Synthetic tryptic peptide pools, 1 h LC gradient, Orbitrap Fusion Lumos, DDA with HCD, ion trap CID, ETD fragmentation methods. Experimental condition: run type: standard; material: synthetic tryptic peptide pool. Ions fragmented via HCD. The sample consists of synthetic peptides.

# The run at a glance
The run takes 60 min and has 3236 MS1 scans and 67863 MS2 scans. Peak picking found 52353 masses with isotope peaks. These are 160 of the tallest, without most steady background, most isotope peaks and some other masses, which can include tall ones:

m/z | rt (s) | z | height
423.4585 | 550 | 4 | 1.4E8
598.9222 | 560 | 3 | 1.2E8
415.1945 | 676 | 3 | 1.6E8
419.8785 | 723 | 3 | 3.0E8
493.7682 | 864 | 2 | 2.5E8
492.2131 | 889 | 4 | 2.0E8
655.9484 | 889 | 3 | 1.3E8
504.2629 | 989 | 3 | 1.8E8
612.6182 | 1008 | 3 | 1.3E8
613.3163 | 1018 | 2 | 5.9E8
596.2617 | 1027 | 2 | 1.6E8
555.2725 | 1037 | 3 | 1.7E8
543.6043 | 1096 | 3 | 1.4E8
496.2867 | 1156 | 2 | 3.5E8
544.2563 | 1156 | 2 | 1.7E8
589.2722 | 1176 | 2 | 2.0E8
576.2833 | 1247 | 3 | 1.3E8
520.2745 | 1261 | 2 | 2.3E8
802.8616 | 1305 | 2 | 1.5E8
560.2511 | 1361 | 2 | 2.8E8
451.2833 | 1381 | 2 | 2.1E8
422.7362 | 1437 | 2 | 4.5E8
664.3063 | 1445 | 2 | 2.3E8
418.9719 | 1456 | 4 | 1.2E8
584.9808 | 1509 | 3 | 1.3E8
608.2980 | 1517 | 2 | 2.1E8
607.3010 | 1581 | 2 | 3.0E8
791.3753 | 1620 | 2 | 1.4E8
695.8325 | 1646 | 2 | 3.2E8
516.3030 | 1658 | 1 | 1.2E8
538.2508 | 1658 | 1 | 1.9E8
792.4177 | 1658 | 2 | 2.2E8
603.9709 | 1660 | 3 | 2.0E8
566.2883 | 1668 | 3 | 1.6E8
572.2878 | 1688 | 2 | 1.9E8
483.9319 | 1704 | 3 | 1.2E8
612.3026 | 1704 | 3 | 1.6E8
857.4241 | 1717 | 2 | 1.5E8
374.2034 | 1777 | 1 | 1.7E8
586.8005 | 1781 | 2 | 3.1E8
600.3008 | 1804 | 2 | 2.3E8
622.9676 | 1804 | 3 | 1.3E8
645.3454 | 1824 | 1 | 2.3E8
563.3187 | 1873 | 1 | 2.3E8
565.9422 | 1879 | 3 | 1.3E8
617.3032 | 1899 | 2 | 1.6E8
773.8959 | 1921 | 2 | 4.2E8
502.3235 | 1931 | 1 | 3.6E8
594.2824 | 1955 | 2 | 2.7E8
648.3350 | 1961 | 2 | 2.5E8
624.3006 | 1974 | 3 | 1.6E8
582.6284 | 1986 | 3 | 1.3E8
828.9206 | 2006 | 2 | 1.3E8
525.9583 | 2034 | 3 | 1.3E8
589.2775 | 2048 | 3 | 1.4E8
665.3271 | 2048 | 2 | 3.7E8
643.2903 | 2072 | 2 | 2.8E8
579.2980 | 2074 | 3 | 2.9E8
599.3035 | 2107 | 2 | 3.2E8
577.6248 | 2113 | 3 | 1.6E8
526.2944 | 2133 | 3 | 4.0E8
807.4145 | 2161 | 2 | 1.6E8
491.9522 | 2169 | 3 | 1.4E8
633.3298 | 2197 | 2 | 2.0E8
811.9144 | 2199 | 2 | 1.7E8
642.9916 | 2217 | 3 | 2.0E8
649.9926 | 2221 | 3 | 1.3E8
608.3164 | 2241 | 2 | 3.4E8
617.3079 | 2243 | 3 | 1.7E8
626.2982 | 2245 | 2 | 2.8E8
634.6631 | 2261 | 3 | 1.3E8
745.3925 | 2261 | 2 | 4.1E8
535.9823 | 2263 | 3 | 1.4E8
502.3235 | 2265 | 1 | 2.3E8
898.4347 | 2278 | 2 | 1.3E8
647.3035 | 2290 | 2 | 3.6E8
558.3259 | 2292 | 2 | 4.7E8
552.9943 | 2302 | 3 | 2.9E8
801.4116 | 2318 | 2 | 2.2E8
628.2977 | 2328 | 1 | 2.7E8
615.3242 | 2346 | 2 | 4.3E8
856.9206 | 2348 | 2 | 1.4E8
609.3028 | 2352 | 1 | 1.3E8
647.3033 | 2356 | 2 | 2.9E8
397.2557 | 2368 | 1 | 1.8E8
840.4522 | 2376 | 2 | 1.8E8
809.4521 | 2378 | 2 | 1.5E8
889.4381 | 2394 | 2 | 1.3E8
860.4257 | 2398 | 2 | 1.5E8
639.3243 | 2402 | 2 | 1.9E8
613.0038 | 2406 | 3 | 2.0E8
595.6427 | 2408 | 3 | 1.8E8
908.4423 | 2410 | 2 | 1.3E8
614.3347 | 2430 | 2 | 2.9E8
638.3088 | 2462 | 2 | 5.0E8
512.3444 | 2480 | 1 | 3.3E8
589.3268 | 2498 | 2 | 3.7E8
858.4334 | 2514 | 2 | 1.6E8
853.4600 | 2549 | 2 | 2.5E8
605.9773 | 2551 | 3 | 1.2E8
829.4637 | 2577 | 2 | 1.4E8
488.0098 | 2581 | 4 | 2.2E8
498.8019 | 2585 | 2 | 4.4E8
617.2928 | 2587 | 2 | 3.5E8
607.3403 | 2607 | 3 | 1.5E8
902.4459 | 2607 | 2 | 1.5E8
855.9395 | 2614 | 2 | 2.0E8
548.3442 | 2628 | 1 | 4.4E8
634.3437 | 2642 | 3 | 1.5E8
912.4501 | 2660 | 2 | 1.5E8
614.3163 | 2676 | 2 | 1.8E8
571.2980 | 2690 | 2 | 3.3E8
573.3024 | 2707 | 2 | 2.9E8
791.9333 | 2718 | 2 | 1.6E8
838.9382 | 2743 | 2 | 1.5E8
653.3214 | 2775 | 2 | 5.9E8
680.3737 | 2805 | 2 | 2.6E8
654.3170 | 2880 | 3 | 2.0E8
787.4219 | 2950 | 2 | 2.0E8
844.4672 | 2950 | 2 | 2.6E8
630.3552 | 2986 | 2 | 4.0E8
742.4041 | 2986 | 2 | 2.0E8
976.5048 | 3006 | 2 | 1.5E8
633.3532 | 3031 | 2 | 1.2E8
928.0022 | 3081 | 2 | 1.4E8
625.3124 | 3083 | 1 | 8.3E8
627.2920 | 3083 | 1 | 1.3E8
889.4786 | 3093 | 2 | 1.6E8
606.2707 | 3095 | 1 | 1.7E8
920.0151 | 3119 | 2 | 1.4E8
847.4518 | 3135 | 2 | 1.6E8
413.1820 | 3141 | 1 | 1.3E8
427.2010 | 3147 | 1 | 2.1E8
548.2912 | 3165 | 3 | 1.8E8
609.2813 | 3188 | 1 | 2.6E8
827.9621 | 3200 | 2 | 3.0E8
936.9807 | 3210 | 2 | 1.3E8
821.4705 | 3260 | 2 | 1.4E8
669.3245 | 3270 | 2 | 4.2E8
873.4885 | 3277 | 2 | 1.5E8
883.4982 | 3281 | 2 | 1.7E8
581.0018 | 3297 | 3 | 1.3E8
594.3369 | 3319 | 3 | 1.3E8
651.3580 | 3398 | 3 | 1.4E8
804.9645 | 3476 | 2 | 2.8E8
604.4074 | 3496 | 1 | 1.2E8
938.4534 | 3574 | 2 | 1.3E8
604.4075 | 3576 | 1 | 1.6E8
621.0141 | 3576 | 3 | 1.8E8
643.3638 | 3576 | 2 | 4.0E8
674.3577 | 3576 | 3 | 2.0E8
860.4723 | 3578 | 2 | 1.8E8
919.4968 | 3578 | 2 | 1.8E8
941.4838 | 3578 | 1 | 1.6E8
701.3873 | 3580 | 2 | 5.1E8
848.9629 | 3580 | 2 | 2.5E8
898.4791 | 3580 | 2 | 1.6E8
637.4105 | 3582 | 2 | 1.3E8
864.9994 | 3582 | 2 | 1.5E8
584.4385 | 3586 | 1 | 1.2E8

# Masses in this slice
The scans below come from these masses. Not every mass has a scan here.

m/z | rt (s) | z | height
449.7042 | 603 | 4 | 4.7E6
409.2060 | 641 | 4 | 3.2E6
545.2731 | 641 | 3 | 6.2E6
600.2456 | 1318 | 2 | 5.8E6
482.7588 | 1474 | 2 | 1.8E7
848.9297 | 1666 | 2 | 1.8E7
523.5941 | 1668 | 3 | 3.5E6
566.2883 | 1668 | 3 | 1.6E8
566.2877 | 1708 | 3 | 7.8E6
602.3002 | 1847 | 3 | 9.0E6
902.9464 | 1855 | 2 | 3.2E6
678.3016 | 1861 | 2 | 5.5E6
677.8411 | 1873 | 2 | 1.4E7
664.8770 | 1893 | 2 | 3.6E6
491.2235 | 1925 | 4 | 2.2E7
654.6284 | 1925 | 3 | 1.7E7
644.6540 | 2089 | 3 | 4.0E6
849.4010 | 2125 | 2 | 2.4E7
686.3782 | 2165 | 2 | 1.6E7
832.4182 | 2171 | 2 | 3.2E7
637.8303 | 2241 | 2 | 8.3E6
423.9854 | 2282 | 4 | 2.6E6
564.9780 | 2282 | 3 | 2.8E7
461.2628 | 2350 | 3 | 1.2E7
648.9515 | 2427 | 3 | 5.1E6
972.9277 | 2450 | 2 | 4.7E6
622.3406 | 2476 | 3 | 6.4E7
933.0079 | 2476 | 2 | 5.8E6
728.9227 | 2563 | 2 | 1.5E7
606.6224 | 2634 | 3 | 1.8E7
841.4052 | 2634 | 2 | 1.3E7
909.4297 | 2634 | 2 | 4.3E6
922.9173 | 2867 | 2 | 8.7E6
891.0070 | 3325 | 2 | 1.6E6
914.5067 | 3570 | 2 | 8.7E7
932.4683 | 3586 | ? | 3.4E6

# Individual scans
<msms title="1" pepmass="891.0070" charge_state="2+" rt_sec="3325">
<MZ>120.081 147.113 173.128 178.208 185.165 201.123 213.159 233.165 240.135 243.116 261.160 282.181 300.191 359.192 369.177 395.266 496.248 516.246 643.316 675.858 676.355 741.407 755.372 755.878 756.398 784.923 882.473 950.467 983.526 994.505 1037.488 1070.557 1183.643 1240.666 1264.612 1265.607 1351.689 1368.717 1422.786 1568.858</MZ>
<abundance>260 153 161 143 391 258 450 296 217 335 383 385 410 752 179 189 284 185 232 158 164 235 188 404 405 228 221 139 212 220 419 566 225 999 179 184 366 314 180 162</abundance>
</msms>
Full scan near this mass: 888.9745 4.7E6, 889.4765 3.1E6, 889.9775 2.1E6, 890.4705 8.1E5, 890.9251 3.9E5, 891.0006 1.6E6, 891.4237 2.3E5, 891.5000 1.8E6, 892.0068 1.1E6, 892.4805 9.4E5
Peaks accounted for: {"y1": 147.11, "y3": 359.19, "y4": 496.25, "y5": 643.32, "y6": 756.40, "y8": 983.53, "y9": 1070.56, "y10": 1183.64, "y11": 1240.67, "y12": 1368.72, "y13^2+": 741.41, "y14": 1568.86, "y14^2+": 784.92, "b2": 213.16, "b3": 300.19, "b13": 1422.79, "y12-NH3": 1351.69, "y12-H2O^2+": 675.86, "y12-NH3^2+": 676.36, "b3-H2O": 282.18, "b4-H2O": 395.27, "a2": 185.17, "precursor-NH3^2+": 882.47, "internal LS-CO": 173.13, "internal LS": 201.12, "internal LF-CO": 233.17, "internal LF": 261.16, "immonium F": 120.08}
Likeliest peptide: VLSLQGLSNILFHPDK
Est. probability: 90%

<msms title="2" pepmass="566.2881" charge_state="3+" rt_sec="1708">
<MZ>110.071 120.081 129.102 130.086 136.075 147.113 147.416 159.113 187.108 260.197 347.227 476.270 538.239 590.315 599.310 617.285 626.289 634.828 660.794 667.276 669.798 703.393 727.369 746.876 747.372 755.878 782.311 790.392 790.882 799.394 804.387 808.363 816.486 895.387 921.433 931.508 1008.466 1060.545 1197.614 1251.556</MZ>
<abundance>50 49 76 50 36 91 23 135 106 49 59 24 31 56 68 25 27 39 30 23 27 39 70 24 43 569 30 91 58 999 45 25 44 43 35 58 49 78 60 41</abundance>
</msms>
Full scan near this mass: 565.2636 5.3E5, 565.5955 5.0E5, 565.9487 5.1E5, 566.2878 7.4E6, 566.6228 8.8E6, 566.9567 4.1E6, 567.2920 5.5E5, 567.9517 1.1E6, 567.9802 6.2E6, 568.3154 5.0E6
Peaks accounted for: {"y1": 147.11, "y2": 260.20, "y3": 347.23, "y4": 476.27, "y5": 590.32, "y6": 703.39, "y7": 816.49, "y8": 931.51, "y9": 1060.55, "y10": 1197.61, "y10^2+": 599.31, "y11^2+": 634.83, "y13^2+": 727.37, "y14^2+": 755.88, "y15^2+": 799.39, "b2": 187.11, "y1-H2O": 129.10, "y1-NH3": 130.09, "y14-H2O^2+": 746.88, "y14-NH3^2+": 747.37, "y15-H2O^2+": 790.39, "y15-NH3^2+": 790.88, "a2": 159.11, "immonium H": 110.07}
Likeliest peptide: VSGGQAHEDLLNESIK
Est. probability: 99%

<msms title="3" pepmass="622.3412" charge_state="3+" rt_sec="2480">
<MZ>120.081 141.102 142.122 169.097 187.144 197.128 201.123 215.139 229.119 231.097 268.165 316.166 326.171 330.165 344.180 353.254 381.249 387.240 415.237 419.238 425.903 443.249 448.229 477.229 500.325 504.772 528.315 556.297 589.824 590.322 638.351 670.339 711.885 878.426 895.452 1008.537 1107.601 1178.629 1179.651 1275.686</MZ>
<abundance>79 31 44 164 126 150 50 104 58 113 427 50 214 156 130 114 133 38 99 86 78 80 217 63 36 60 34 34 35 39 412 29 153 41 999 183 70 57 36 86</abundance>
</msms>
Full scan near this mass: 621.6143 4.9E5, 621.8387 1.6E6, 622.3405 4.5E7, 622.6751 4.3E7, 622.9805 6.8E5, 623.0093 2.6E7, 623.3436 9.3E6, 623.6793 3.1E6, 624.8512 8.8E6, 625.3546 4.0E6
Peaks accounted for: {"y3": 419.24, "y4": 556.30, "y5": 670.34, "y7": 895.45, "y7^2+": 448.23, "y8": 1008.54, "y8^2+": 504.77, "y9": 1107.60, "y10": 1178.63, "y10^2+": 589.82, "y11": 1275.69, "y11^2+": 638.35, "y12^2+": 711.89, "b2": 215.14, "b3": 344.18, "b4": 443.25, "b5": 590.32, "y7-NH3": 878.43, "b2-H2O": 197.13, "b3-H2O": 326.17, "a2": 187.14, "internal PA-CO": 141.10, "internal PA": 169.10, "internal EV-CO": 201.12, "internal EV": 229.12, "internal TE": 231.10, "internal PAV": 268.17, "internal FPA": 316.17, "internal TEV": 330.17, "internal PAVI": 381.25, "internal VFPA": 415.24, "internal TEVF": 477.23, "immonium F": 120.08, "y10 13C": 1179.65}
Likeliest peptide: ITEVFPAVIPQNHPFR
Est. probability: 99%

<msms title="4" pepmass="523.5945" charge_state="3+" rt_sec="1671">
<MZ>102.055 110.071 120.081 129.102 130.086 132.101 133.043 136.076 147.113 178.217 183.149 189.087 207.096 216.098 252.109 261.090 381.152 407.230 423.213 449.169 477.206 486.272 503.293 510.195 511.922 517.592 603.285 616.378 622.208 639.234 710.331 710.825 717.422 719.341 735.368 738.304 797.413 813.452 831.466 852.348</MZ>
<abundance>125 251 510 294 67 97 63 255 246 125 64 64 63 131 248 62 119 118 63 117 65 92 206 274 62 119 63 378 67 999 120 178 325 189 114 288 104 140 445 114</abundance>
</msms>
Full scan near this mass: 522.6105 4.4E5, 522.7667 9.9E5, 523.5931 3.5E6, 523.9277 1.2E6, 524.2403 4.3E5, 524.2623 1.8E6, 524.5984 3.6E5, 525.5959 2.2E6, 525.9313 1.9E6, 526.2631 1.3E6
Peaks accounted for: {"y1": 132.10, "y4": 503.29, "y5": 616.38, "y6": 717.42, "y7": 831.47, "b2": 252.11, "b3": 381.15, "b4": 510.20, "b5": 639.23, "b6": 738.30, "b7": 852.35, "b8^2+": 477.21, "b12^2+": 719.34, "y4-NH3": 486.27, "y7-H2O": 813.45, "y7-H2O^2+": 407.23, "b5-NH3": 622.21, "b10-NH3^2+": 603.29, "b12-H2O^2+": 710.33, "b12-NH3^2+": 710.83, "precursor-H2O^3+": 517.59, "internal NT": 216.10, "immonium E": 102.06, "immonium H": 110.07}
Likeliest peptide: NHEEEVNTLRSQL
Est. probability: 99%

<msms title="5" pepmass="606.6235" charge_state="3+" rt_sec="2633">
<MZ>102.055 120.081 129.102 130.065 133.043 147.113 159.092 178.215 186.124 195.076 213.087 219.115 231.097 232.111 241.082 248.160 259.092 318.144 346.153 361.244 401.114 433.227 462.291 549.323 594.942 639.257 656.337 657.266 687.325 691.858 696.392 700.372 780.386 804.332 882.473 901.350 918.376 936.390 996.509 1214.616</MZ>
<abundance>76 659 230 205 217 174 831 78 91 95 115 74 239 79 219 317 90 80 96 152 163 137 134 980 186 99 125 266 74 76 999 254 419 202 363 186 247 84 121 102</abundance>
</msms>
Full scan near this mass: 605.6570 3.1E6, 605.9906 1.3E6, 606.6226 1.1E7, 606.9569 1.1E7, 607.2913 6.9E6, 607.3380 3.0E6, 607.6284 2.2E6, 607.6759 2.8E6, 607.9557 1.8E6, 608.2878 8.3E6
Peaks accounted for: {"y1": 147.11, "y2": 248.16, "y3": 361.24, "y4": 462.29, "y5": 549.32, "y6": 696.39, "y7": 882.47, "y8": 996.51, "y10": 1214.62, "y12^2+": 700.37, "y13^2+": 780.39, "b2": 259.09, "b8": 936.39, "y1-H2O": 129.10, "y7-NH3^2+": 433.23, "y12-NH3^2+": 691.86, "b2-H2O": 241.08, "b3-H2O": 401.11, "b6-H2O": 657.27, "b7-H2O": 804.33, "b8-H2O": 918.38, "a1": 102.06, "a2": 231.10, "internal GK": 186.12, "internal AF": 219.12, "internal C(cam)GK": 346.15, "immonium F": 120.08, "immonium C(cam)": 133.04, "immonium W": 159.09}
Likeliest peptide: EEC(cam)GKAFNWFSTLTK
Est. probability: 99%

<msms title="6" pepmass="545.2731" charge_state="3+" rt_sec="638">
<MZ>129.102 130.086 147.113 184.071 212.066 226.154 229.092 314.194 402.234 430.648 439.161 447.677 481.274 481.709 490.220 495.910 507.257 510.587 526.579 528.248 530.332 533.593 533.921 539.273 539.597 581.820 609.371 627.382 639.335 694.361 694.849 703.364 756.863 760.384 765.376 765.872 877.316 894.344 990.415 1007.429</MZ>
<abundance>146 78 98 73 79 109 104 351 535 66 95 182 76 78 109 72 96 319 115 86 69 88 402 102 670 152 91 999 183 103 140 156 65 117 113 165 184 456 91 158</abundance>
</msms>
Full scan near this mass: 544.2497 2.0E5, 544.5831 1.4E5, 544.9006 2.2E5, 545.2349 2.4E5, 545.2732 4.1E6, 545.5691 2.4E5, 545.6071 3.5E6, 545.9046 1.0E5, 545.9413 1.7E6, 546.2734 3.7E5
Peaks accounted for: {"y1": 147.11, "y4": 402.23, "y5": 530.33, "y6": 627.38, "y6^2+": 314.19, "y11^2+": 581.82, "y12^2+": 639.34, "y13^2+": 703.36, "y14^2+": 760.38, "y14^3+": 507.26, "b2": 229.09, "b8": 894.34, "b8^2+": 447.68, "b9": 1007.43, "y1-H2O": 129.10, "y1-NH3": 130.09, "y6-H2O": 609.37, "y13-H2O^2+": 694.36, "y13-NH3^2+": 694.85, "b2-NH3": 212.07, "b8-NH3": 877.32, "b8-NH3^2+": 439.16, "b9-NH3": 990.42, "precursor-H2O^3+": 539.27, "precursor-NH3^3+": 539.60, "internal PK": 226.15, "internal PKPAS": 481.27}
Likeliest peptide: NNQDHNGNIPKPASK
Est. probability: 99%

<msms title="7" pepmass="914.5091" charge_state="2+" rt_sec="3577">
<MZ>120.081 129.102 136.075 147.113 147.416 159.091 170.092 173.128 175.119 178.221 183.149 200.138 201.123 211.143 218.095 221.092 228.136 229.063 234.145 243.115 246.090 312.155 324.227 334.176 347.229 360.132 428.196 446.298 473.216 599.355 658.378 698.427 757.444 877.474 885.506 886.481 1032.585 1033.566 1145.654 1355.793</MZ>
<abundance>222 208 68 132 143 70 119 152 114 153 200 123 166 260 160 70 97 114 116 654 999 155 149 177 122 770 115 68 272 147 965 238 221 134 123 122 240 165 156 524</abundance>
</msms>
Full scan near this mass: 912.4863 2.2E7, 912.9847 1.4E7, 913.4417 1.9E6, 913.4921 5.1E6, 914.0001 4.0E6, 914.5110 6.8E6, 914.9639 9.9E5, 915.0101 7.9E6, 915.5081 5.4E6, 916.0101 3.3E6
Peaks accounted for: {"y1": 147.11, "y2": 234.15, "y3": 347.23, "y4": 446.30, "y6": 658.38, "y7": 757.44, "y8": 885.51, "y10": 1145.65, "y12": 1355.79, "b2": 246.09, "b3": 360.13, "b4": 473.22, "y1-H2O": 129.10, "b2-NH3": 229.06, "a2": 218.10, "internal LS-CO": 173.13, "internal LP-CO": 183.15, "internal NL-CO": 200.14, "internal LS": 201.12, "internal LP": 211.14, "internal NL": 228.14, "internal VPD": 312.16, "internal LPI": 324.23, "internal PILFQ": 599.36, "internal PILFQV": 698.43, "immonium F": 120.08}
Likeliest peptide: NMNLPILFQVPDVLSK
Est. probability: 99%

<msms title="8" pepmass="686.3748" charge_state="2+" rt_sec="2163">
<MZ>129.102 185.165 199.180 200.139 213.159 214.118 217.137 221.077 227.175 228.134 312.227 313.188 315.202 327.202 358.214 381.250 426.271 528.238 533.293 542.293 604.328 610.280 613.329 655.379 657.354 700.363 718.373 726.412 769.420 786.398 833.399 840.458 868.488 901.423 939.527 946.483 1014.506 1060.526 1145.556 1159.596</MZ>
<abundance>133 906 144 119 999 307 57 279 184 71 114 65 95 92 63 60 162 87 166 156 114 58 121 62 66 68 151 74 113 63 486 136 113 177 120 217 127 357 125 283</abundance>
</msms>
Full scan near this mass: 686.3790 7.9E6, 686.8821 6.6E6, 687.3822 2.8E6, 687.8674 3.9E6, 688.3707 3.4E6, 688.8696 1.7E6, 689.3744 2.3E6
Peaks accounted for: {"y2": 221.08, "y5": 533.29, "y6": 604.33, "y7": 718.37, "y8": 833.40, "y9": 946.48, "y10": 1060.53, "y11": 1159.60, "b2": 213.16, "b3": 312.23, "b4": 426.27, "y7-H2O": 700.36, "a2": 185.17, "internal AK": 200.14, "internal VN": 214.12, "internal NI": 228.13, "internal VVN": 313.19, "internal VNI": 327.20}
Likeliest peptide: LVVNIDNAKLASD
Est. probability: 99%

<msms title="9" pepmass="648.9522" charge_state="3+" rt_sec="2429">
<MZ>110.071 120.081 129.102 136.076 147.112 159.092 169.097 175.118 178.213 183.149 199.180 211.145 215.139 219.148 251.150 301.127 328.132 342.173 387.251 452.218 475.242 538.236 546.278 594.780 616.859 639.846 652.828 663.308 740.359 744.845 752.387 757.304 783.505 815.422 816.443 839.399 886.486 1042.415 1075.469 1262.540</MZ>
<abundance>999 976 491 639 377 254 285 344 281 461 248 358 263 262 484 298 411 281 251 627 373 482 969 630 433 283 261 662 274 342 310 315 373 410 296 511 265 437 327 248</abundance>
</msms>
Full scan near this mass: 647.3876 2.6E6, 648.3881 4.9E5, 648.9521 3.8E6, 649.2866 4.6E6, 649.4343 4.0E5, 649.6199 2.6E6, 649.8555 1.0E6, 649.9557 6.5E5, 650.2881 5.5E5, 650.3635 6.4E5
Peaks accounted for: {"y1": 175.12, "y3": 475.24, "y4": 546.28, "y5^2+": 342.17, "y6": 740.36, "y7^2+": 452.22, "y9": 1075.47, "y9^2+": 538.24, "y10^2+": 594.78, "y11^2+": 663.31, "y12^2+": 744.85, "b3": 328.13, "b6": 757.30, "b9": 1042.42, "internal HL": 251.15, "internal YH": 301.13, "immonium H": 110.07, "immonium Y": 136.08, "immonium W": 159.09}
Likeliest peptide: C(pyrocam)LAEYHLGDYGHAWNR
Est. probability: 70%

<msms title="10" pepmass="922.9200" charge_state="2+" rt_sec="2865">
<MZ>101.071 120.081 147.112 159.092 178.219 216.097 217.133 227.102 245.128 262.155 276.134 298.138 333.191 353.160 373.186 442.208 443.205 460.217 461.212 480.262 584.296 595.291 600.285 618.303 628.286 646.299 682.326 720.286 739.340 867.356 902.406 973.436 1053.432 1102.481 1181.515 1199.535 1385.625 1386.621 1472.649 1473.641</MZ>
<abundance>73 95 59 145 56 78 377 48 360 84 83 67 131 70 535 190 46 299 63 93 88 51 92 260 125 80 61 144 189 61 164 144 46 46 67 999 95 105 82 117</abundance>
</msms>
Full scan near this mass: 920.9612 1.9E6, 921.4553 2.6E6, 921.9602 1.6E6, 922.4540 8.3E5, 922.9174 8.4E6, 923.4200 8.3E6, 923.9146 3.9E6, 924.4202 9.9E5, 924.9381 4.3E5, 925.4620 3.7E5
Peaks accounted for: {"y1": 147.11, "y2": 333.19, "y3": 480.26, "y4": 595.29, "y5": 682.33, "y6": 739.34, "y7": 902.41, "y8": 973.44, "y9": 1102.48, "y10": 1199.54, "y11": 1385.63, "y12": 1472.65, "b2": 245.13, "b3": 373.19, "b4": 460.22, "b5": 646.30, "y10-H2O": 1181.52, "b4-H2O": 442.21, "b5-H2O": 628.29, "a2": 217.13, "a5": 618.30, "internal QS": 216.10, "internal PE": 227.10, "internal FQ": 276.13, "internal PEA": 298.14, "immonium Q": 101.07, "immonium F": 120.08, "immonium W": 159.09, "b4-H2O 13C": 443.21, "y11 13C": 1386.62, "y12 13C": 1473.64}
Likeliest peptide: PFQSWPEAYGSDFWK
Est. probability: 99%

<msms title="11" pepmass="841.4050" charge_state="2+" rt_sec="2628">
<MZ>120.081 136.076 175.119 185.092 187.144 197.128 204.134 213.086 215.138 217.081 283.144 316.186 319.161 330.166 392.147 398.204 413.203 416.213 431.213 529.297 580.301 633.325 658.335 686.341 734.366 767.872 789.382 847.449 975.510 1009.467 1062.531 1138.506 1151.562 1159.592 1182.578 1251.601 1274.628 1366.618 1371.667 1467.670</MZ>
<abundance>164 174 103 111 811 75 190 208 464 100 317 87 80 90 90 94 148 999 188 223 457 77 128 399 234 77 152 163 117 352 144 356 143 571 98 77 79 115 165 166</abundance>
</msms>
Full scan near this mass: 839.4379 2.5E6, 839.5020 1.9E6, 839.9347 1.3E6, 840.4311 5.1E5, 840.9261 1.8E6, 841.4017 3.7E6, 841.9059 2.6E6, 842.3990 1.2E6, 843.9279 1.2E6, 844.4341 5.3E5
Peaks accounted for: {"y2": 204.13, "y3": 319.16, "y4": 416.21, "y5": 529.30, "y6": 658.34, "y7": 789.38, "y9": 1009.47, "y10": 1138.51, "y11": 1251.60, "y12": 1366.62, "y13": 1467.67, "b2": 215.14, "b3": 316.19, "b4": 431.21, "y4-H2O": 398.20, "b2-H2O": 197.13, "b4-H2O": 413.20, "a2": 187.14, "internal PD-CO": 185.09, "internal PD": 213.09, "internal TD": 217.08, "internal TDI": 330.17, "immonium Y": 136.08}
Likeliest peptide: ITTDIEGYMELPDGK
Est. probability: 99%

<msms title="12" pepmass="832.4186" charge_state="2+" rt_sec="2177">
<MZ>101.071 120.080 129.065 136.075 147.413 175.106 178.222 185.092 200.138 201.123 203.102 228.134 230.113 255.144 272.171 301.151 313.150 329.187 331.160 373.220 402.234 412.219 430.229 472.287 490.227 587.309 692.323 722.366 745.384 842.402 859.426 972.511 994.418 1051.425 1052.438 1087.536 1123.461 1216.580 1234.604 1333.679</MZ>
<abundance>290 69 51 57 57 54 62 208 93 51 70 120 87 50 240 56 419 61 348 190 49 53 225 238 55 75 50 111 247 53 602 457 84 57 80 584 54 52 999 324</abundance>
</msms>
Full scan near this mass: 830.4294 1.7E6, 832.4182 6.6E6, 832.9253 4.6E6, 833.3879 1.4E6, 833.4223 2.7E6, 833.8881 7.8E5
Peaks accounted for: {"y2": 272.17, "y3": 373.22, "y4": 472.29, "y5": 587.31, "y7": 745.38, "y8": 859.43, "y9": 972.51, "y10": 1087.54, "y11": 1234.60, "y12": 1333.68, "b2": 203.10, "b3": 331.16, "b4": 430.23, "b6": 692.32, "y2-NH3": 255.14, "y8-NH3": 842.40, "y13-H2O^2+": 722.37, "b2-H2O": 185.09, "b3-H2O": 313.15, "b4-H2O": 412.22, "a2": 175.11, "a4": 402.23, "internal QV-CO": 200.14, "internal VT": 201.12, "internal QV": 228.13, "internal TQ": 230.11, "internal TQV": 329.19, "internal QVFD": 490.23, "immonium Q": 101.07, "immonium F": 120.08}
Likeliest peptide: TTQVFDINGTDVTPR
Est. probability: 99%

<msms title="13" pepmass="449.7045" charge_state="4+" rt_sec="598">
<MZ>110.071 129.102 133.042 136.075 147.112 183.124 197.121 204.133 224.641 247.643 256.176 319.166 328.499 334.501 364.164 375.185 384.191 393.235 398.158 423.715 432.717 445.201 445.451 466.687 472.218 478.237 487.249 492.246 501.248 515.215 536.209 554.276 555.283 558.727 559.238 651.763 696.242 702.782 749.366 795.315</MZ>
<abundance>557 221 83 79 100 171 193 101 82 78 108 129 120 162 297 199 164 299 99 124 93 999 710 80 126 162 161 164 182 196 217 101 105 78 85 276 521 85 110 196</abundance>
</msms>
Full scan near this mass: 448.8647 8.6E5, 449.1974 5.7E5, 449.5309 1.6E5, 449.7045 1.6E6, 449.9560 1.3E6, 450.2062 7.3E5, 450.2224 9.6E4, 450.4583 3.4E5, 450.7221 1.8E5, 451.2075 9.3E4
Peaks accounted for: {"y1": 147.11, "y2": 204.13, "y3": 364.16, "y5": 536.21, "y6": 696.24, "y7": 795.32, "y7^2+": 398.16, "y8^2+": 466.69, "y9^2+": 515.22, "y10^2+": 558.73, "y12^2+": 651.76, "b2": 256.18, "b3": 393.24, "b3^2+": 197.12, "b4^2+": 247.64, "b7^2+": 384.19, "b8^2+": 432.72, "b9^2+": 501.25, "b9^3+": 334.50, "y1-H2O": 129.10, "b7-H2O": 749.37, "b7-H2O^2+": 375.19, "b8-H2O^2+": 423.72, "b9-H2O^2+": 492.25, "precursor-H2O^4+": 445.20, "precursor-NH3^4+": 445.45, "immonium H": 110.07, "immonium C(cam)": 133.04, "y10^2+ 13C": 559.24}
Likeliest peptide: RVHTGESPHVC(cam)GDC(cam)GK
Est. probability: 99%

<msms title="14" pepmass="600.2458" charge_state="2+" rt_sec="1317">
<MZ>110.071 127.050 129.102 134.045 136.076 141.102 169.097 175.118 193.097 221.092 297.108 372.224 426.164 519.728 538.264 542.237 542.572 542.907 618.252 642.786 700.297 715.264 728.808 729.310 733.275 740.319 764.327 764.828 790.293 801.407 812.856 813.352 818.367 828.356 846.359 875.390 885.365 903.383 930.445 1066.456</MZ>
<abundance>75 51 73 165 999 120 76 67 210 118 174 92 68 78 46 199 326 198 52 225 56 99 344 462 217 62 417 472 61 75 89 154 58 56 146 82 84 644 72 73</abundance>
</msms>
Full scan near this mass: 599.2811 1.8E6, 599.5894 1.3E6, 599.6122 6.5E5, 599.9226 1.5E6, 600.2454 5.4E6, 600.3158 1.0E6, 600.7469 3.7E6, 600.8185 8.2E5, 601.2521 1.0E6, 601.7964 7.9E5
Peaks accounted for: {"y1": 134.05, "y2": 297.11, "b5": 618.25, "b6": 733.28, "b7": 846.36, "b8": 903.38, "b9": 1066.46, "b6-H2O": 715.26, "b7-H2O": 828.36, "b8-H2O": 885.37, "a7": 818.37, "a8": 875.39, "immonium H": 110.07, "immonium Y": 136.08}
Likeliest peptide: YTSHEDIGYD
Est. probability: 99%

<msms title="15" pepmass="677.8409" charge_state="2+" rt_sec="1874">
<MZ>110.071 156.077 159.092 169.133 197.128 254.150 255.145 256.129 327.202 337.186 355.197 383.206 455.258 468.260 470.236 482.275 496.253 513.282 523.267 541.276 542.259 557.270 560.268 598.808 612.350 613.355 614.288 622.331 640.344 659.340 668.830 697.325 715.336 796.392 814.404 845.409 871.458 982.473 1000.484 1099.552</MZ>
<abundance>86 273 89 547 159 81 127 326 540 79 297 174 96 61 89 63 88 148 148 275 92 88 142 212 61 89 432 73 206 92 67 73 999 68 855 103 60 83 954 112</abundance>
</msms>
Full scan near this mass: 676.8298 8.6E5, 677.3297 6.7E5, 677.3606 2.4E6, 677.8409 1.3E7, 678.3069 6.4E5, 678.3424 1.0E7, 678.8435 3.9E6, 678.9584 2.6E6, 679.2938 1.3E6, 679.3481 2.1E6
Peaks accounted for: {"y1": 156.08, "y2": 255.15, "y3": 383.21, "y4": 470.24, "y5": 557.27, "y6": 614.29, "y7": 715.34, "y8": 814.40, "y9": 1000.48, "y10": 1099.55, "y11^2+": 598.81, "b3": 256.13, "b4": 355.20, "b5": 541.28, "b6": 640.34, "y7-H2O": 697.33, "y8-H2O": 796.39, "y9-H2O": 982.47, "b4-H2O": 337.19, "b5-H2O": 523.27, "b6-H2O": 622.33, "a4": 327.20, "a5": 513.28, "a6": 612.35, "precursor-H2O^2+": 668.83, "internal PV-CO": 169.13, "internal PV": 197.13, "internal GPV": 254.15, "internal PVWV": 482.28, "immonium H": 110.07, "immonium W": 159.09}
Likeliest peptide: TGPVWVTGSSQVH
Est. probability: 99%

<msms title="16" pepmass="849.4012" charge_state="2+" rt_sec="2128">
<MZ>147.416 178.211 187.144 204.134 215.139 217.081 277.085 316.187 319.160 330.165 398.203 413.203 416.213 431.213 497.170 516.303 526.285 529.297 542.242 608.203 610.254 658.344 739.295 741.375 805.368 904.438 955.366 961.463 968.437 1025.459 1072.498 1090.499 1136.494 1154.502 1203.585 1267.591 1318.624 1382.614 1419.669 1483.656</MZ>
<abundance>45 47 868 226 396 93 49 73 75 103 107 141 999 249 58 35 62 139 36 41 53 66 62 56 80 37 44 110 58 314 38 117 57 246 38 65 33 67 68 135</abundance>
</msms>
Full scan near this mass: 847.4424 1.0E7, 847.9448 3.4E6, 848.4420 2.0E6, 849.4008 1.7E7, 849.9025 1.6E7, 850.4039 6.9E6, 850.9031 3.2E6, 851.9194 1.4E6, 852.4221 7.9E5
Compared with scan 11, this peptide measures about 15.99 Da heavier. Shared peaks include scan 11's b2, b3, b4, y2, y3, y4, y5 and y6. Moved by the same mass: that scan's y7 to 805.37, y9 to 1025.46, y10 to 1154.50, y11 to 1267.59, y12 to 1382.61.
Peaks accounted for: {"y2": 204.13, "y3": 319.16, "y4": 416.21, "y5": 529.30, "y6": 658.34, "y7": 805.37, "y8": 968.44, "y9": 1025.46, "y10": 1154.50, "y11": 1267.59, "y12": 1382.61, "y13": 1483.66, "b2": 215.14, "b3": 316.19, "b4": 431.21, "y4-H2O": 398.20, "y7-CH4SO": 741.38, "y8-CH4SO": 904.44, "y9-CH4SO": 961.46, "y10-CH4SO": 1090.50, "y10-H2O": 1136.49, "y11-CH4SO": 1203.59, "y12-CH4SO": 1318.62, "y13-CH4SO": 1419.67, "b4-H2O": 413.20, "b5-H2O": 526.29, "a2": 187.14, "internal TD": 217.08, "internal M(ox)E": 277.09, "internal TDI": 330.17, "internal EGYM(ox)": 497.17}
Likeliest peptide: ITTDIEGYM(ox)ELPDGK
Est. probability: 99%

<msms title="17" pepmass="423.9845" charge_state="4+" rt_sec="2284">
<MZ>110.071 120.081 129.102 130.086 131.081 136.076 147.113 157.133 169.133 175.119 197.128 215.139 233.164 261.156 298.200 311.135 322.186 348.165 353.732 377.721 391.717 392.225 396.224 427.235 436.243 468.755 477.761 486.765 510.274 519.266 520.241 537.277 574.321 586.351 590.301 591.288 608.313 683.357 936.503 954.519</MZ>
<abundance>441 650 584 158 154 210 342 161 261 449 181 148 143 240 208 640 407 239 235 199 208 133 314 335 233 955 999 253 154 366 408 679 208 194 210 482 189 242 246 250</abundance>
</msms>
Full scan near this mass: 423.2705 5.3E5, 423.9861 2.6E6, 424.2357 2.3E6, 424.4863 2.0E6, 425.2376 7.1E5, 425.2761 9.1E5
Peaks accounted for: {"y1": 175.12, "y2": 322.19, "y4": 537.28, "y5": 608.31, "b8^2+": 436.24, "b9^2+": 486.77, "y4-H2O": 519.27, "y5-H2O": 590.30, "y5-NH3": 591.29, "b6-H2O": 683.36, "b7-H2O^2+": 391.72, "b8-H2O^2+": 427.24, "b9-H2O": 954.52, "b9-H2O^2+": 477.76, "internal TI-H2O": 197.13, "internal TI": 215.14, "immonium H": 110.07, "immonium F": 120.08, "b7-H2O^2+ 13C": 392.23}
Likeliest peptide: EALLHHVATIANTFR
Est. probability: 90%

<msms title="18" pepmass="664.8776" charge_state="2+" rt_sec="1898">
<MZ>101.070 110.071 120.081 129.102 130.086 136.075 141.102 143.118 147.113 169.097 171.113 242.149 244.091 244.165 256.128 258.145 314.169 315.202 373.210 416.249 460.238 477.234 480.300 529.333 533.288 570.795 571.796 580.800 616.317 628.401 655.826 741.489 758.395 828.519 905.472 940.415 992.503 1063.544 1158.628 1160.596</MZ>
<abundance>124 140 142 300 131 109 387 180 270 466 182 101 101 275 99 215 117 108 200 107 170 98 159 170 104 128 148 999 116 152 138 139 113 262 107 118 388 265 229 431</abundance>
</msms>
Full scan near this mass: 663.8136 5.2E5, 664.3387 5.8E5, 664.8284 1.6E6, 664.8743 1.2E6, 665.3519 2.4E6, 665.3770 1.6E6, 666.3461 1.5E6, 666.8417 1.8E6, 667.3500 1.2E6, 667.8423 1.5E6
Peaks accounted for: {"y1": 147.11, "y2": 244.17, "y3": 315.20, "y4": 416.25, "y5": 529.33, "y6": 628.40, "y7": 741.49, "y8": 828.52, "y11": 1158.63, "b2": 171.11, "b3": 258.15, "y1-H2O": 129.10, "y1-NH3": 130.09, "a2": 143.12, "immonium Q": 101.07}
Likeliest peptide: VASDQSLVLTAPK
Est. probability: 99%

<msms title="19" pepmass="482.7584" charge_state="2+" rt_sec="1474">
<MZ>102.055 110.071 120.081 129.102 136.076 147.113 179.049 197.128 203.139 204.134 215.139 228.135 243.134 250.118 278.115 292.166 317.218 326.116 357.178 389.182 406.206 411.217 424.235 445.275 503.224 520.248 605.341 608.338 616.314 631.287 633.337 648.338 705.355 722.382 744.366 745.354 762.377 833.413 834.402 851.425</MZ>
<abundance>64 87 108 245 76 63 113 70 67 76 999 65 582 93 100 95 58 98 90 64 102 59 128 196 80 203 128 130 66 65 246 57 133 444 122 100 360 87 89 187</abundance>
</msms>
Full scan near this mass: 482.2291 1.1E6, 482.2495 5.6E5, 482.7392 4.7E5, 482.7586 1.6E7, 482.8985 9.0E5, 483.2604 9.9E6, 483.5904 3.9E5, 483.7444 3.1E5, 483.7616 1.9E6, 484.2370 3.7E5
Peaks accounted for: {"y2": 203.14, "y4": 445.28, "y5": 608.34, "y6": 722.38, "y7": 851.43, "b2": 243.13, "b3": 357.18, "b5": 648.34, "b6": 762.38, "y6-NH3": 705.36, "y7-H2O": 833.41, "y7-NH3": 834.40, "b6-H2O": 744.37, "b6-NH3": 745.35, "a2": 215.14, "internal NL": 228.14, "internal NY-CO": 250.12, "internal NY": 278.12, "internal YK": 292.17, "internal NYK": 406.21, "internal NYKN": 520.25, "immonium E": 102.06, "immonium Y": 136.08}
Likeliest peptide: LENYKNLA
Est. probability: 99%

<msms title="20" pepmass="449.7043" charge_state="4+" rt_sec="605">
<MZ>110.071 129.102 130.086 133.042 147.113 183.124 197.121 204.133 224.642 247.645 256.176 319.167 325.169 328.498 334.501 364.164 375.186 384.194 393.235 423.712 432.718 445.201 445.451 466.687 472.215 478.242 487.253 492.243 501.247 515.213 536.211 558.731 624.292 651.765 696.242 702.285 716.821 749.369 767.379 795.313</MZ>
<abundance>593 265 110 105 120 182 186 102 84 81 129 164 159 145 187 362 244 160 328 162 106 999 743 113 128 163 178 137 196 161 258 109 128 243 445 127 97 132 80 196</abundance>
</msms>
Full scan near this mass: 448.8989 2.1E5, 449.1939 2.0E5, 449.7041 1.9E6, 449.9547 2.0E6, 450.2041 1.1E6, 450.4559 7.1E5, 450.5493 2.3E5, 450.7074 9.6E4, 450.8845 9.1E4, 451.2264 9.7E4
Same precursor as scan 13 and at about the same time. Shared peaks include that scan's y3, y5, y6, y7, y8^2+, y9^2+, y10^2+ and y12^2+.
Peaks accounted for: {"y1": 147.11, "y2": 204.13, "y3": 364.16, "y5": 536.21, "y6": 696.24, "y7": 795.31, "y8^2+": 466.69, "y9^2+": 515.21, "y10^2+": 558.73, "y12^2+": 651.77, "y13^2+": 702.29, "b2": 256.18, "b3": 393.24, "b3^2+": 197.12, "b4^2+": 247.65, "b7": 767.38, "b7^2+": 384.19, "b8^2+": 432.72, "b9^2+": 501.25, "b9^3+": 334.50, "b13^2+": 716.82, "y1-H2O": 129.10, "y1-NH3": 130.09, "b7-H2O": 749.37, "b7-H2O^2+": 375.19, "b8-H2O^2+": 423.71, "b9-H2O^2+": 492.24, "precursor-H2O^4+": 445.20, "precursor-NH3^4+": 445.45, "immonium H": 110.07, "immonium C(cam)": 133.04}
Likeliest peptide: RVHTGESPHVC(cam)GDC(cam)GK
Est. probability: 99%

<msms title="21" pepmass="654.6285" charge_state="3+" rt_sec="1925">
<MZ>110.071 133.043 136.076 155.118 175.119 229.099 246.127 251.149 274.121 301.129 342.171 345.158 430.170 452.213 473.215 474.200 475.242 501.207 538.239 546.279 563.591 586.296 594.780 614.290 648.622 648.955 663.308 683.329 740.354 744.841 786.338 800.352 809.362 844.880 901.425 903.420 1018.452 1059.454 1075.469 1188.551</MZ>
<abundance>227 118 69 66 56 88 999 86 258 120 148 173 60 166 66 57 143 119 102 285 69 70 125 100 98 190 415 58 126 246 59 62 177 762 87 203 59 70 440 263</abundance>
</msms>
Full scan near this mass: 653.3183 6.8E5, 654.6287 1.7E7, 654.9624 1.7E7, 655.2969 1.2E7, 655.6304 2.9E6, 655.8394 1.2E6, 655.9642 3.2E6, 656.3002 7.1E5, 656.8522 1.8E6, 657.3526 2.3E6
Peaks accounted for: {"y1": 175.12, "y3": 475.24, "y4": 546.28, "y5^2+": 342.17, "y6": 740.35, "y7": 903.42, "y7^2+": 452.21, "y8": 1018.45, "y9": 1075.47, "y9^2+": 538.24, "y10": 1188.55, "y10^2+": 594.78, "y11^2+": 663.31, "y12^2+": 744.84, "y13^2+": 809.36, "y14^2+": 844.88, "y14^3+": 563.59, "y15^2+": 901.43, "b2": 274.12, "b3": 345.16, "b4": 474.20, "b9": 1059.45, "y13-H2O^2+": 800.35, "a1": 133.04, "a2": 246.13, "precursor-H2O^3+": 648.62, "precursor-NH3^3+": 648.96, "internal HL": 251.15, "internal YH": 301.13, "internal EYH": 430.17, "internal AEYH": 501.21, "immonium H": 110.07, "immonium Y": 136.08}
Likeliest peptide: C(cam)LAEYHLGDYGHAWNR
Est. probability: 99%

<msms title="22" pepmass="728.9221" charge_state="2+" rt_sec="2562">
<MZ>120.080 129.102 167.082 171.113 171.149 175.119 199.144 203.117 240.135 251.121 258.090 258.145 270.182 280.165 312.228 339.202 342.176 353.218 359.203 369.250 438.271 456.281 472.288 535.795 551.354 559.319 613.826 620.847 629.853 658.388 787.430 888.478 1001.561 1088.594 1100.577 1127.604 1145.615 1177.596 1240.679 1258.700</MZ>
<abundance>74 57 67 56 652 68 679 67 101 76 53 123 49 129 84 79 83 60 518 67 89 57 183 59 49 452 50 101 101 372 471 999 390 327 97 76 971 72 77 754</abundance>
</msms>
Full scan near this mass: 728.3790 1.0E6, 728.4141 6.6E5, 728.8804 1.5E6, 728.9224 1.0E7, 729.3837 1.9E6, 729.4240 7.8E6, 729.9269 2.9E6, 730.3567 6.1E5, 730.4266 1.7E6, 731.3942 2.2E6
Peaks accounted for: {"y1": 175.12, "y3": 359.20, "y4": 472.29, "y5": 559.32, "y6": 658.39, "y7": 787.43, "y8": 888.48, "y9": 1001.56, "y10": 1088.59, "y11": 1145.62, "y12": 1258.70, "y12^2+": 629.85, "b2": 199.14, "b3": 312.23, "b4": 369.25, "b5": 456.28, "y3-NH3": 342.18, "y10-H2O^2+": 535.80, "y11-H2O": 1127.60, "y12-H2O": 1240.68, "y12-H2O^2+": 620.85, "b5-H2O": 438.27, "b6-H2O": 551.35, "a2": 171.15, "internal LG": 171.11, "internal LGS-H2O": 240.14, "internal LGS": 258.15, "internal VLG": 270.18}
Likeliest peptide: VVLGSLTEVSLPSR
Est. probability: 99%

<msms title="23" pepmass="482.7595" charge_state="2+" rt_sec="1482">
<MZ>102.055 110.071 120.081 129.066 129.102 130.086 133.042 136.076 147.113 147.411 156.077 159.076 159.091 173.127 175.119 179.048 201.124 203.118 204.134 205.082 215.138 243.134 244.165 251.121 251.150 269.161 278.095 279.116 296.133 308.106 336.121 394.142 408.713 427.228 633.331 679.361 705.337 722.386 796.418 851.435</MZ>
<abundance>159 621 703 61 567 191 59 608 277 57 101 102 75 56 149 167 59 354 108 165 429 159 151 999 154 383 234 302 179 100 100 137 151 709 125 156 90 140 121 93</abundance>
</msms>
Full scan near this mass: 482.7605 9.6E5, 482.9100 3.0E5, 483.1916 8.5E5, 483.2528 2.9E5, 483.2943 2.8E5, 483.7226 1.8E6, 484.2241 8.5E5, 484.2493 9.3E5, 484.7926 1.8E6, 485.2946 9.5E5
Peaks accounted for: {"y1": 147.11, "y2": 204.13, "y7": 722.39, "b2": 243.13, "y1-H2O": 129.10, "y1-NH3": 130.09, "a2": 215.14, "immonium E": 102.06, "immonium Y": 136.08}
Likeliest peptide: LEYNAIGGK
Est. probability: 80%

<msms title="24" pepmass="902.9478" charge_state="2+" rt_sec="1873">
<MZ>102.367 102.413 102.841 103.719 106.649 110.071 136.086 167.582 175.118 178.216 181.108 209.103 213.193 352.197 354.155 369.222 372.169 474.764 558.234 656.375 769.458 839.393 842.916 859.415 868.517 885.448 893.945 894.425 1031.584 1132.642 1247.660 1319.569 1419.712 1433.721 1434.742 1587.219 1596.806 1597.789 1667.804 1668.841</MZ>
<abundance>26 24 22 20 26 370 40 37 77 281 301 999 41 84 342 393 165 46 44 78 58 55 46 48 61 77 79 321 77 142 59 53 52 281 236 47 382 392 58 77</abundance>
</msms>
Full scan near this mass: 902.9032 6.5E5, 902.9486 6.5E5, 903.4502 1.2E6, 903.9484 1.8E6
Peaks accounted for: {"y1": 175.12, "y3": 369.22, "y6": 656.38, "y7": 769.46, "y8": 868.52, "y9": 1031.58, "y10": 1132.64, "y11": 1247.66, "y13": 1433.72, "y14": 1596.81, "y15": 1667.80, "b2": 209.10, "b3": 372.17, "b5": 558.23, "y3-NH3": 352.20, "b3-H2O": 354.16, "b12-H2O": 1319.57, "a2": 181.11, "precursor-H2O^2+": 893.95, "precursor-NH3^2+": 894.43, "immonium H": 110.07, "y13 13C": 1434.74, "y14 13C": 1597.79}
Likeliest peptide: HAYGEDTYVISTVPPR
Est. probability: 99%

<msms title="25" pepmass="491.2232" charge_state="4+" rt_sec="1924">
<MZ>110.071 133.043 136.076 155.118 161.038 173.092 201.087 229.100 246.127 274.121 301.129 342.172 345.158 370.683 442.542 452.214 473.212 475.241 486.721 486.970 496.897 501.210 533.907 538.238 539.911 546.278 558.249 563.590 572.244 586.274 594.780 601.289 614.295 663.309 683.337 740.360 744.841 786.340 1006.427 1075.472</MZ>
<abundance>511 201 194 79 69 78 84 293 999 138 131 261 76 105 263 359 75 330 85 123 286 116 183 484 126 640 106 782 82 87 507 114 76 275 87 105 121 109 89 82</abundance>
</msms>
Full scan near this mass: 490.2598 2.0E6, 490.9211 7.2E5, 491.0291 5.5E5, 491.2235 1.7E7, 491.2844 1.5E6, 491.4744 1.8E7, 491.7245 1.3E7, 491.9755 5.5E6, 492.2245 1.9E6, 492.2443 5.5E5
The same neutral mass as scan 21, at another charge and at about the same time. The peaks in common include that scan's y6, y7^2+, y9, y9^2+, y10^2+, y11^2+, y12^2+ and y14^3+.
Peaks accounted for: {"y3": 475.24, "y4": 546.28, "y5": 683.34, "y5^2+": 342.17, "y6": 740.36, "y6^2+": 370.68, "y7^2+": 452.21, "y9": 1075.47, "y9^2+": 538.24, "y10^2+": 594.78, "y11^2+": 663.31, "y11^3+": 442.54, "y12^2+": 744.84, "y12^3+": 496.90, "y13^3+": 539.91, "y14^3+": 563.59, "y15^3+": 601.29, "b2": 274.12, "b3": 345.16, "y8-NH3^2+": 501.21, "a1": 133.04, "a2": 246.13, "precursor-H2O^4+": 486.72, "precursor-NH3^4+": 486.97, "internal AE-CO": 173.09, "internal AE": 201.09, "internal YH": 301.13, "immonium H": 110.07, "immonium Y": 136.08}
Likeliest peptide: C(cam)LAEYHLGDYGHAWNR
Est. probability: 99%

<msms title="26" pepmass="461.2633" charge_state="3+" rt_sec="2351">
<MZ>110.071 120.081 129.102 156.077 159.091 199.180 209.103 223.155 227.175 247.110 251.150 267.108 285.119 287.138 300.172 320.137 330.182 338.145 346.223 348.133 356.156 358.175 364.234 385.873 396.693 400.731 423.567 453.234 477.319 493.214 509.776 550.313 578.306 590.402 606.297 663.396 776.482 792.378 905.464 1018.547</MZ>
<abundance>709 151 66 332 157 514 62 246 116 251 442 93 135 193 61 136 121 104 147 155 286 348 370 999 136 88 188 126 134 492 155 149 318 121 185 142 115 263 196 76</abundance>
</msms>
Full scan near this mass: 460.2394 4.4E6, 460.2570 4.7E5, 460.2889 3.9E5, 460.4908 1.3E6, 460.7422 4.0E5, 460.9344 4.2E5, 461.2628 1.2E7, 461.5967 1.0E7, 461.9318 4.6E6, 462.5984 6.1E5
Peaks accounted for: {"y1": 156.08, "y2": 285.12, "y3": 356.16, "y4": 493.21, "y4^2+": 247.11, "y5": 606.30, "y6": 792.38, "y6^2+": 396.69, "y7": 905.46, "y7^2+": 453.23, "y8": 1018.55, "y8^2+": 509.78, "y9^2+": 578.31, "y9^3+": 385.87, "y10^3+": 423.57, "b2": 227.18, "b3": 364.23, "b4": 477.32, "b5": 590.40, "b6": 776.48, "y2-H2O": 267.11, "y3-H2O": 338.15, "b3-H2O": 346.22, "a2": 199.18, "internal HA": 209.10, "internal LH-CO": 223.16, "internal LH": 251.15, "internal IW": 300.17, "internal HLIW": 550.31, "immonium H": 110.07, "immonium W": 159.09}
Likeliest peptide: LLHLIWIHAEH
Est. probability: 99%

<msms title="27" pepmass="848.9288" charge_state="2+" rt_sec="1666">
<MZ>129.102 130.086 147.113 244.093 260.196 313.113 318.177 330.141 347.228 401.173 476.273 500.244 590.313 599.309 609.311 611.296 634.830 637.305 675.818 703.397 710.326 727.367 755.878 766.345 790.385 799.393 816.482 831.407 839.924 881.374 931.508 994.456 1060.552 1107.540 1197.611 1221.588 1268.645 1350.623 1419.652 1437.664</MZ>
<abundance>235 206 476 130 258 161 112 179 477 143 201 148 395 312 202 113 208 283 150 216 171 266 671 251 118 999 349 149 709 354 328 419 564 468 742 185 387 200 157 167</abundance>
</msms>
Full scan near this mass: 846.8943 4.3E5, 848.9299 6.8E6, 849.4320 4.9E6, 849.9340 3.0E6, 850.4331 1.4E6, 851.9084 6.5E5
The same neutral mass as scan 2, in a different charge state. The peaks in common include scan 2's y8, y9, y10, y10^2+, y11^2+, y13^2+, y14^2+ and y15^2+.
Peaks accounted for: {"y1": 147.11, "y2": 260.20, "y3": 347.23, "y4": 476.27, "y5": 590.31, "y6": 703.40, "y7": 816.48, "y8": 931.51, "y9": 1060.55, "y10": 1197.61, "y10^2+": 599.31, "y11": 1268.65, "y11^2+": 634.83, "y13^2+": 727.37, "y14^2+": 755.88, "y15^2+": 799.39, "b6": 500.24, "b7": 637.31, "b8": 766.35, "b9": 881.37, "b10": 994.46, "b11": 1107.54, "b12": 1221.59, "b12^2+": 611.30, "b13": 1350.62, "b13^2+": 675.82, "b14": 1437.66, "y1-H2O": 129.10, "y1-NH3": 130.09, "y15-H2O^2+": 790.39, "b14-H2O": 1419.65, "b14-H2O^2+": 710.33, "a7": 609.31, "precursor-H2O^2+": 839.92, "internal NE": 244.09, "internal SGGQ": 330.14}
Likeliest peptide: VSGGQAHEDLLNESIK
Est. probability: 99%

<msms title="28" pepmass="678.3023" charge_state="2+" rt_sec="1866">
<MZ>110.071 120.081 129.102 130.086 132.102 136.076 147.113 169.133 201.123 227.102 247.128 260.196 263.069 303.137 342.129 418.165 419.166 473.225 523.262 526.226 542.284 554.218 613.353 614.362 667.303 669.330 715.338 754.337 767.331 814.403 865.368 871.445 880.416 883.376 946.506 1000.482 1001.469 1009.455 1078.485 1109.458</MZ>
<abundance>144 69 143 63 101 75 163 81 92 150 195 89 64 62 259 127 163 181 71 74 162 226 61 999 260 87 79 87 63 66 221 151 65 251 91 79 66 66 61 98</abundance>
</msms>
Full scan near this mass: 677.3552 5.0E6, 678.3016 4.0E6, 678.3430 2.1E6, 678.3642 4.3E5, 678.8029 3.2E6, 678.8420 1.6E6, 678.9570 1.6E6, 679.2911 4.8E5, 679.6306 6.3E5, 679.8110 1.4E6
Peaks accounted for: {"y1": 132.10, "y2": 247.13, "y4": 473.23, "b5": 554.22, "b6": 667.30, "b7": 754.34, "b8": 883.38, "b10": 1109.46, "b8-H2O": 865.37, "a5": 526.23, "internal PED": 342.13, "immonium H": 110.07}
Likeliest peptide: DTEAHISEPEDL
Est. probability: 99%

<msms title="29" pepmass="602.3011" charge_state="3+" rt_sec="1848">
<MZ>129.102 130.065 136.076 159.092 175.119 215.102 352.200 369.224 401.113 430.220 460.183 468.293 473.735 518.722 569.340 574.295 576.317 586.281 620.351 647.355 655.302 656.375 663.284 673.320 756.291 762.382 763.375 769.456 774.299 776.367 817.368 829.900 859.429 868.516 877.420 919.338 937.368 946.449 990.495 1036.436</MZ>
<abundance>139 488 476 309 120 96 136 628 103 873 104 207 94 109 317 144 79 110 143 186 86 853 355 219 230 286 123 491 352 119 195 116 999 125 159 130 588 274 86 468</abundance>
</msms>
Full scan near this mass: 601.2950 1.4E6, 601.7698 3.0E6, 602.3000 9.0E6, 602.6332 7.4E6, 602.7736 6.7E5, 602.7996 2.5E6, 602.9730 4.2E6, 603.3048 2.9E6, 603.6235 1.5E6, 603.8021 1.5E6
The same neutral mass as scan 24, in a different charge state and at about the same time. Recurring here: scan 24's y1, y3, y6 and y7.
Peaks accounted for: {"y1": 175.12, "y3": 369.22, "y4": 468.29, "y5": 569.34, "y6": 656.38, "y7": 769.46, "b7": 774.30, "b8": 937.37, "b9": 1036.44, "b9^2+": 518.72, "y3-NH3": 352.20, "b7-H2O": 756.29, "b8-H2O^2+": 460.18, "immonium Y": 136.08}
Likeliest peptide: HAYGEDTYVISTVPPR
Est. probability: 99%
Another precursor seems to contribute: KQEAESWSPDAC(cam)LGVK (3+, m/z 602.29): y5 576.32, b5 586.28, y6 647.36, b6 673.32, y7 762.38, y8 859.43

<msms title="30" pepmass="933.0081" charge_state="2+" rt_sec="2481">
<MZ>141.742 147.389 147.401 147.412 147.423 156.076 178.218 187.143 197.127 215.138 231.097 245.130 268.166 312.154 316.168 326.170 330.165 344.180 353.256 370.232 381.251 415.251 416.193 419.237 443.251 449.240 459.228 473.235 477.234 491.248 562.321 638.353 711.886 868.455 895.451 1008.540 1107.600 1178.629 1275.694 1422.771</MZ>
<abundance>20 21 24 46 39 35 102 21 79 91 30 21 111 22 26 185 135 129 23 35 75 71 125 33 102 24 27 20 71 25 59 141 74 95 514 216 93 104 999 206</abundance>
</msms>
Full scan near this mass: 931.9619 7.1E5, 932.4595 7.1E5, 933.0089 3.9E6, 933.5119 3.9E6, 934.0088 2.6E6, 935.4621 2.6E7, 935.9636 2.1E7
The same neutral mass as scan 3, at another charge and at about the same time. The peaks in common include that scan's y3, y7, y8, y9, y10, y11, y11^2+ and y12^2+.
Peaks accounted for: {"y3": 419.24, "y7": 895.45, "y8": 1008.54, "y9": 1107.60, "y10": 1178.63, "y11": 1275.69, "y11^2+": 638.35, "y12": 1422.77, "y12^2+": 711.89, "b2": 215.14, "b3": 344.18, "b4": 443.25, "b2-H2O": 197.13, "b3-H2O": 326.17, "a2": 187.14, "a4": 415.25, "internal TE": 231.10, "internal FP": 245.13, "internal PAV": 268.17, "internal TEV-H2O": 312.15, "internal FPA": 316.17, "internal TEV": 330.17, "internal PAVI": 381.25, "internal EVFP": 473.24, "internal TEVF": 477.23}
Likeliest peptide: ITEVFPAVIPQNHPFR
Est. probability: 99%

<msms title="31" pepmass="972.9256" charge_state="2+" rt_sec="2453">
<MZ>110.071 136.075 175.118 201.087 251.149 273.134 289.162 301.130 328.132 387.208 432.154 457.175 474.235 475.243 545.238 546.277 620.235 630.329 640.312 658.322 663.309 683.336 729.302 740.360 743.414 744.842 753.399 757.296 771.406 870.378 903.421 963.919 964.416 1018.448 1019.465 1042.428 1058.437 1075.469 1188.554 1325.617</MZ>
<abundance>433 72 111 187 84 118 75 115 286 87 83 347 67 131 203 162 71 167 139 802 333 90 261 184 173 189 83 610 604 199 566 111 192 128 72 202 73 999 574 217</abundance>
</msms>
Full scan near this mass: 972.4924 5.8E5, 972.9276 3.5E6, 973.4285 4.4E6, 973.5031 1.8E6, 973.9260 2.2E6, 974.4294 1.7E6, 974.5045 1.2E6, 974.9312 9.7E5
Against scan 21, this peptide measures about 17.03 Da lighter. Shared peaks include that scan's y4, y6, y7, y8, y9, y10, y11^2+ and y12^2+. Moved by the same mass: scan 21's b3 to 328.13, b4 to 457.18, b9 to 1042.43.
Peaks accounted for: {"y1": 175.12, "y2": 289.16, "y3": 475.24, "y4": 546.28, "y5": 683.34, "y6": 740.36, "y7": 903.42, "y8": 1018.45, "y9": 1075.47, "y10": 1188.55, "y11": 1325.62, "y11^2+": 663.31, "y12^2+": 744.84, "b3": 328.13, "b4": 457.18, "b5": 620.24, "b6": 757.30, "b7": 870.38, "b9": 1042.43, "y9-NH3": 1058.44, "a6": 729.30, "precursor-H2O^2+": 963.92, "precursor-NH3^2+": 964.42, "internal AE": 201.09, "internal HL": 251.15, "internal YH-CO": 273.13, "internal YH": 301.13, "immonium H": 110.07, "immonium Y": 136.08, "y8 13C": 1019.47}
Likeliest peptide: C(pyrocam)LAEYHLGDYGHAWNR
Est. probability: 70%

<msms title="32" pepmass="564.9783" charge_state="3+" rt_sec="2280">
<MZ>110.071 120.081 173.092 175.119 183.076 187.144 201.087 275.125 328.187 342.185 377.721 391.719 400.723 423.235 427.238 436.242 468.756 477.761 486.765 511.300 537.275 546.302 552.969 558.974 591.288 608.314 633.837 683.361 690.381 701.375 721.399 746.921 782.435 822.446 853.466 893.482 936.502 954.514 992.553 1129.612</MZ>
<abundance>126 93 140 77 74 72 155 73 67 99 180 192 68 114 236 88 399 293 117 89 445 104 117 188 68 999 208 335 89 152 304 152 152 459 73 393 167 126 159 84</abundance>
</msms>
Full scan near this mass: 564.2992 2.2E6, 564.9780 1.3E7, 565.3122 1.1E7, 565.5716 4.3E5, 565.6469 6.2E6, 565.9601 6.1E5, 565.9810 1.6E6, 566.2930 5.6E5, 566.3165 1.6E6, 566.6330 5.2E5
The same neutral mass as scan 17, at another charge and at about the same time. The peaks in common include scan 17's b8^2+, b9^2+, y1, y4 and y5.
Peaks accounted for: {"y1": 175.12, "y3": 423.24, "y4": 537.28, "y5": 608.31, "y6": 721.40, "y7": 822.45, "y8": 893.48, "y9": 992.55, "y10": 1129.61, "y11^2+": 633.84, "y12^2+": 690.38, "y13^2+": 746.92, "y14^2+": 782.44, "b2": 201.09, "b6": 701.38, "b7^2+": 400.72, "b8^2+": 436.24, "b9^2+": 486.77, "y5-NH3": 591.29, "b2-H2O": 183.08, "b5-H2O": 546.30, "b6-H2O": 683.36, "b6-H2O^2+": 342.19, "b7-H2O^2+": 391.72, "b8-H2O": 853.47, "b8-H2O^2+": 427.24, "b9-H2O": 954.51, "b9-H2O^2+": 477.76, "a2": 173.09, "precursor-H2O^3+": 558.97, "internal HH": 275.13, "immonium H": 110.07, "immonium F": 120.08}
Likeliest peptide: EALLHHVATIANTFR
Est. probability: 99%

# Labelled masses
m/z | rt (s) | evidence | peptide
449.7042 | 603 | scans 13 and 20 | RVHTGESPHVC(cam)GDC(cam)GK
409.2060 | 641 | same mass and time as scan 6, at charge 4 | NNQDHNGNIPKPASK
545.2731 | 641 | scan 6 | NNQDHNGNIPKPASK
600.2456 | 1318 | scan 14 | YTSHEDIGYD
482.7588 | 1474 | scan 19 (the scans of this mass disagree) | LENYKNLA
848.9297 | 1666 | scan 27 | VSGGQAHEDLLNESIK
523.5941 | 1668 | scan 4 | NHEEEVNTLRSQL
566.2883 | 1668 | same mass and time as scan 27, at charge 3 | VSGGQAHEDLLNESIK
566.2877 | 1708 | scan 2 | VSGGQAHEDLLNESIK
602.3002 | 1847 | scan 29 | HAYGEDTYVISTVPPR
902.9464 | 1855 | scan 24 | HAYGEDTYVISTVPPR
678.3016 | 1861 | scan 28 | DTEAHISEPEDL
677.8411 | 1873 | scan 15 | TGPVWVTGSSQVH
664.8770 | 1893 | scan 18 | VASDQSLVLTAPK
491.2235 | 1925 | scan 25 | C(cam)LAEYHLGDYGHAWNR
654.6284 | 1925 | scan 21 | C(cam)LAEYHLGDYGHAWNR
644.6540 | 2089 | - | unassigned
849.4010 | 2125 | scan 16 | ITTDIEGYM(ox)ELPDGK
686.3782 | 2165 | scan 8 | LVVNIDNAKLASD
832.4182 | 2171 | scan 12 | TTQVFDINGTDVTPR
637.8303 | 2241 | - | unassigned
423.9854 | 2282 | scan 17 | EALLHHVATIANTFR
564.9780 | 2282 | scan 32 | EALLHHVATIANTFR
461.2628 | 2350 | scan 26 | LLHLIWIHAEH
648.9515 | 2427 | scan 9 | C(pyrocam)LAEYHLGDYGHAWNR (uncertain)
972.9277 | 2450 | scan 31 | C(pyrocam)LAEYHLGDYGHAWNR (uncertain)
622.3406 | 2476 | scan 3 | ITEVFPAVIPQNHPFR
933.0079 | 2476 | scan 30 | ITEVFPAVIPQNHPFR
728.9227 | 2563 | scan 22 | VVLGSLTEVSLPSR
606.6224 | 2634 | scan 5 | EEC(cam)GKAFNWFSTLTK
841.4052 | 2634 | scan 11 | ITTDIEGYMELPDGK
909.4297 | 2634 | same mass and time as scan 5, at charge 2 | EEC(cam)GKAFNWFSTLTK
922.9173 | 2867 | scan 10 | PFQSWPEAYGSDFWK
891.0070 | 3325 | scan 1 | VLSLQGLSNILFHPDK
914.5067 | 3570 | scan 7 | NMNLPILFQVPDVLSK
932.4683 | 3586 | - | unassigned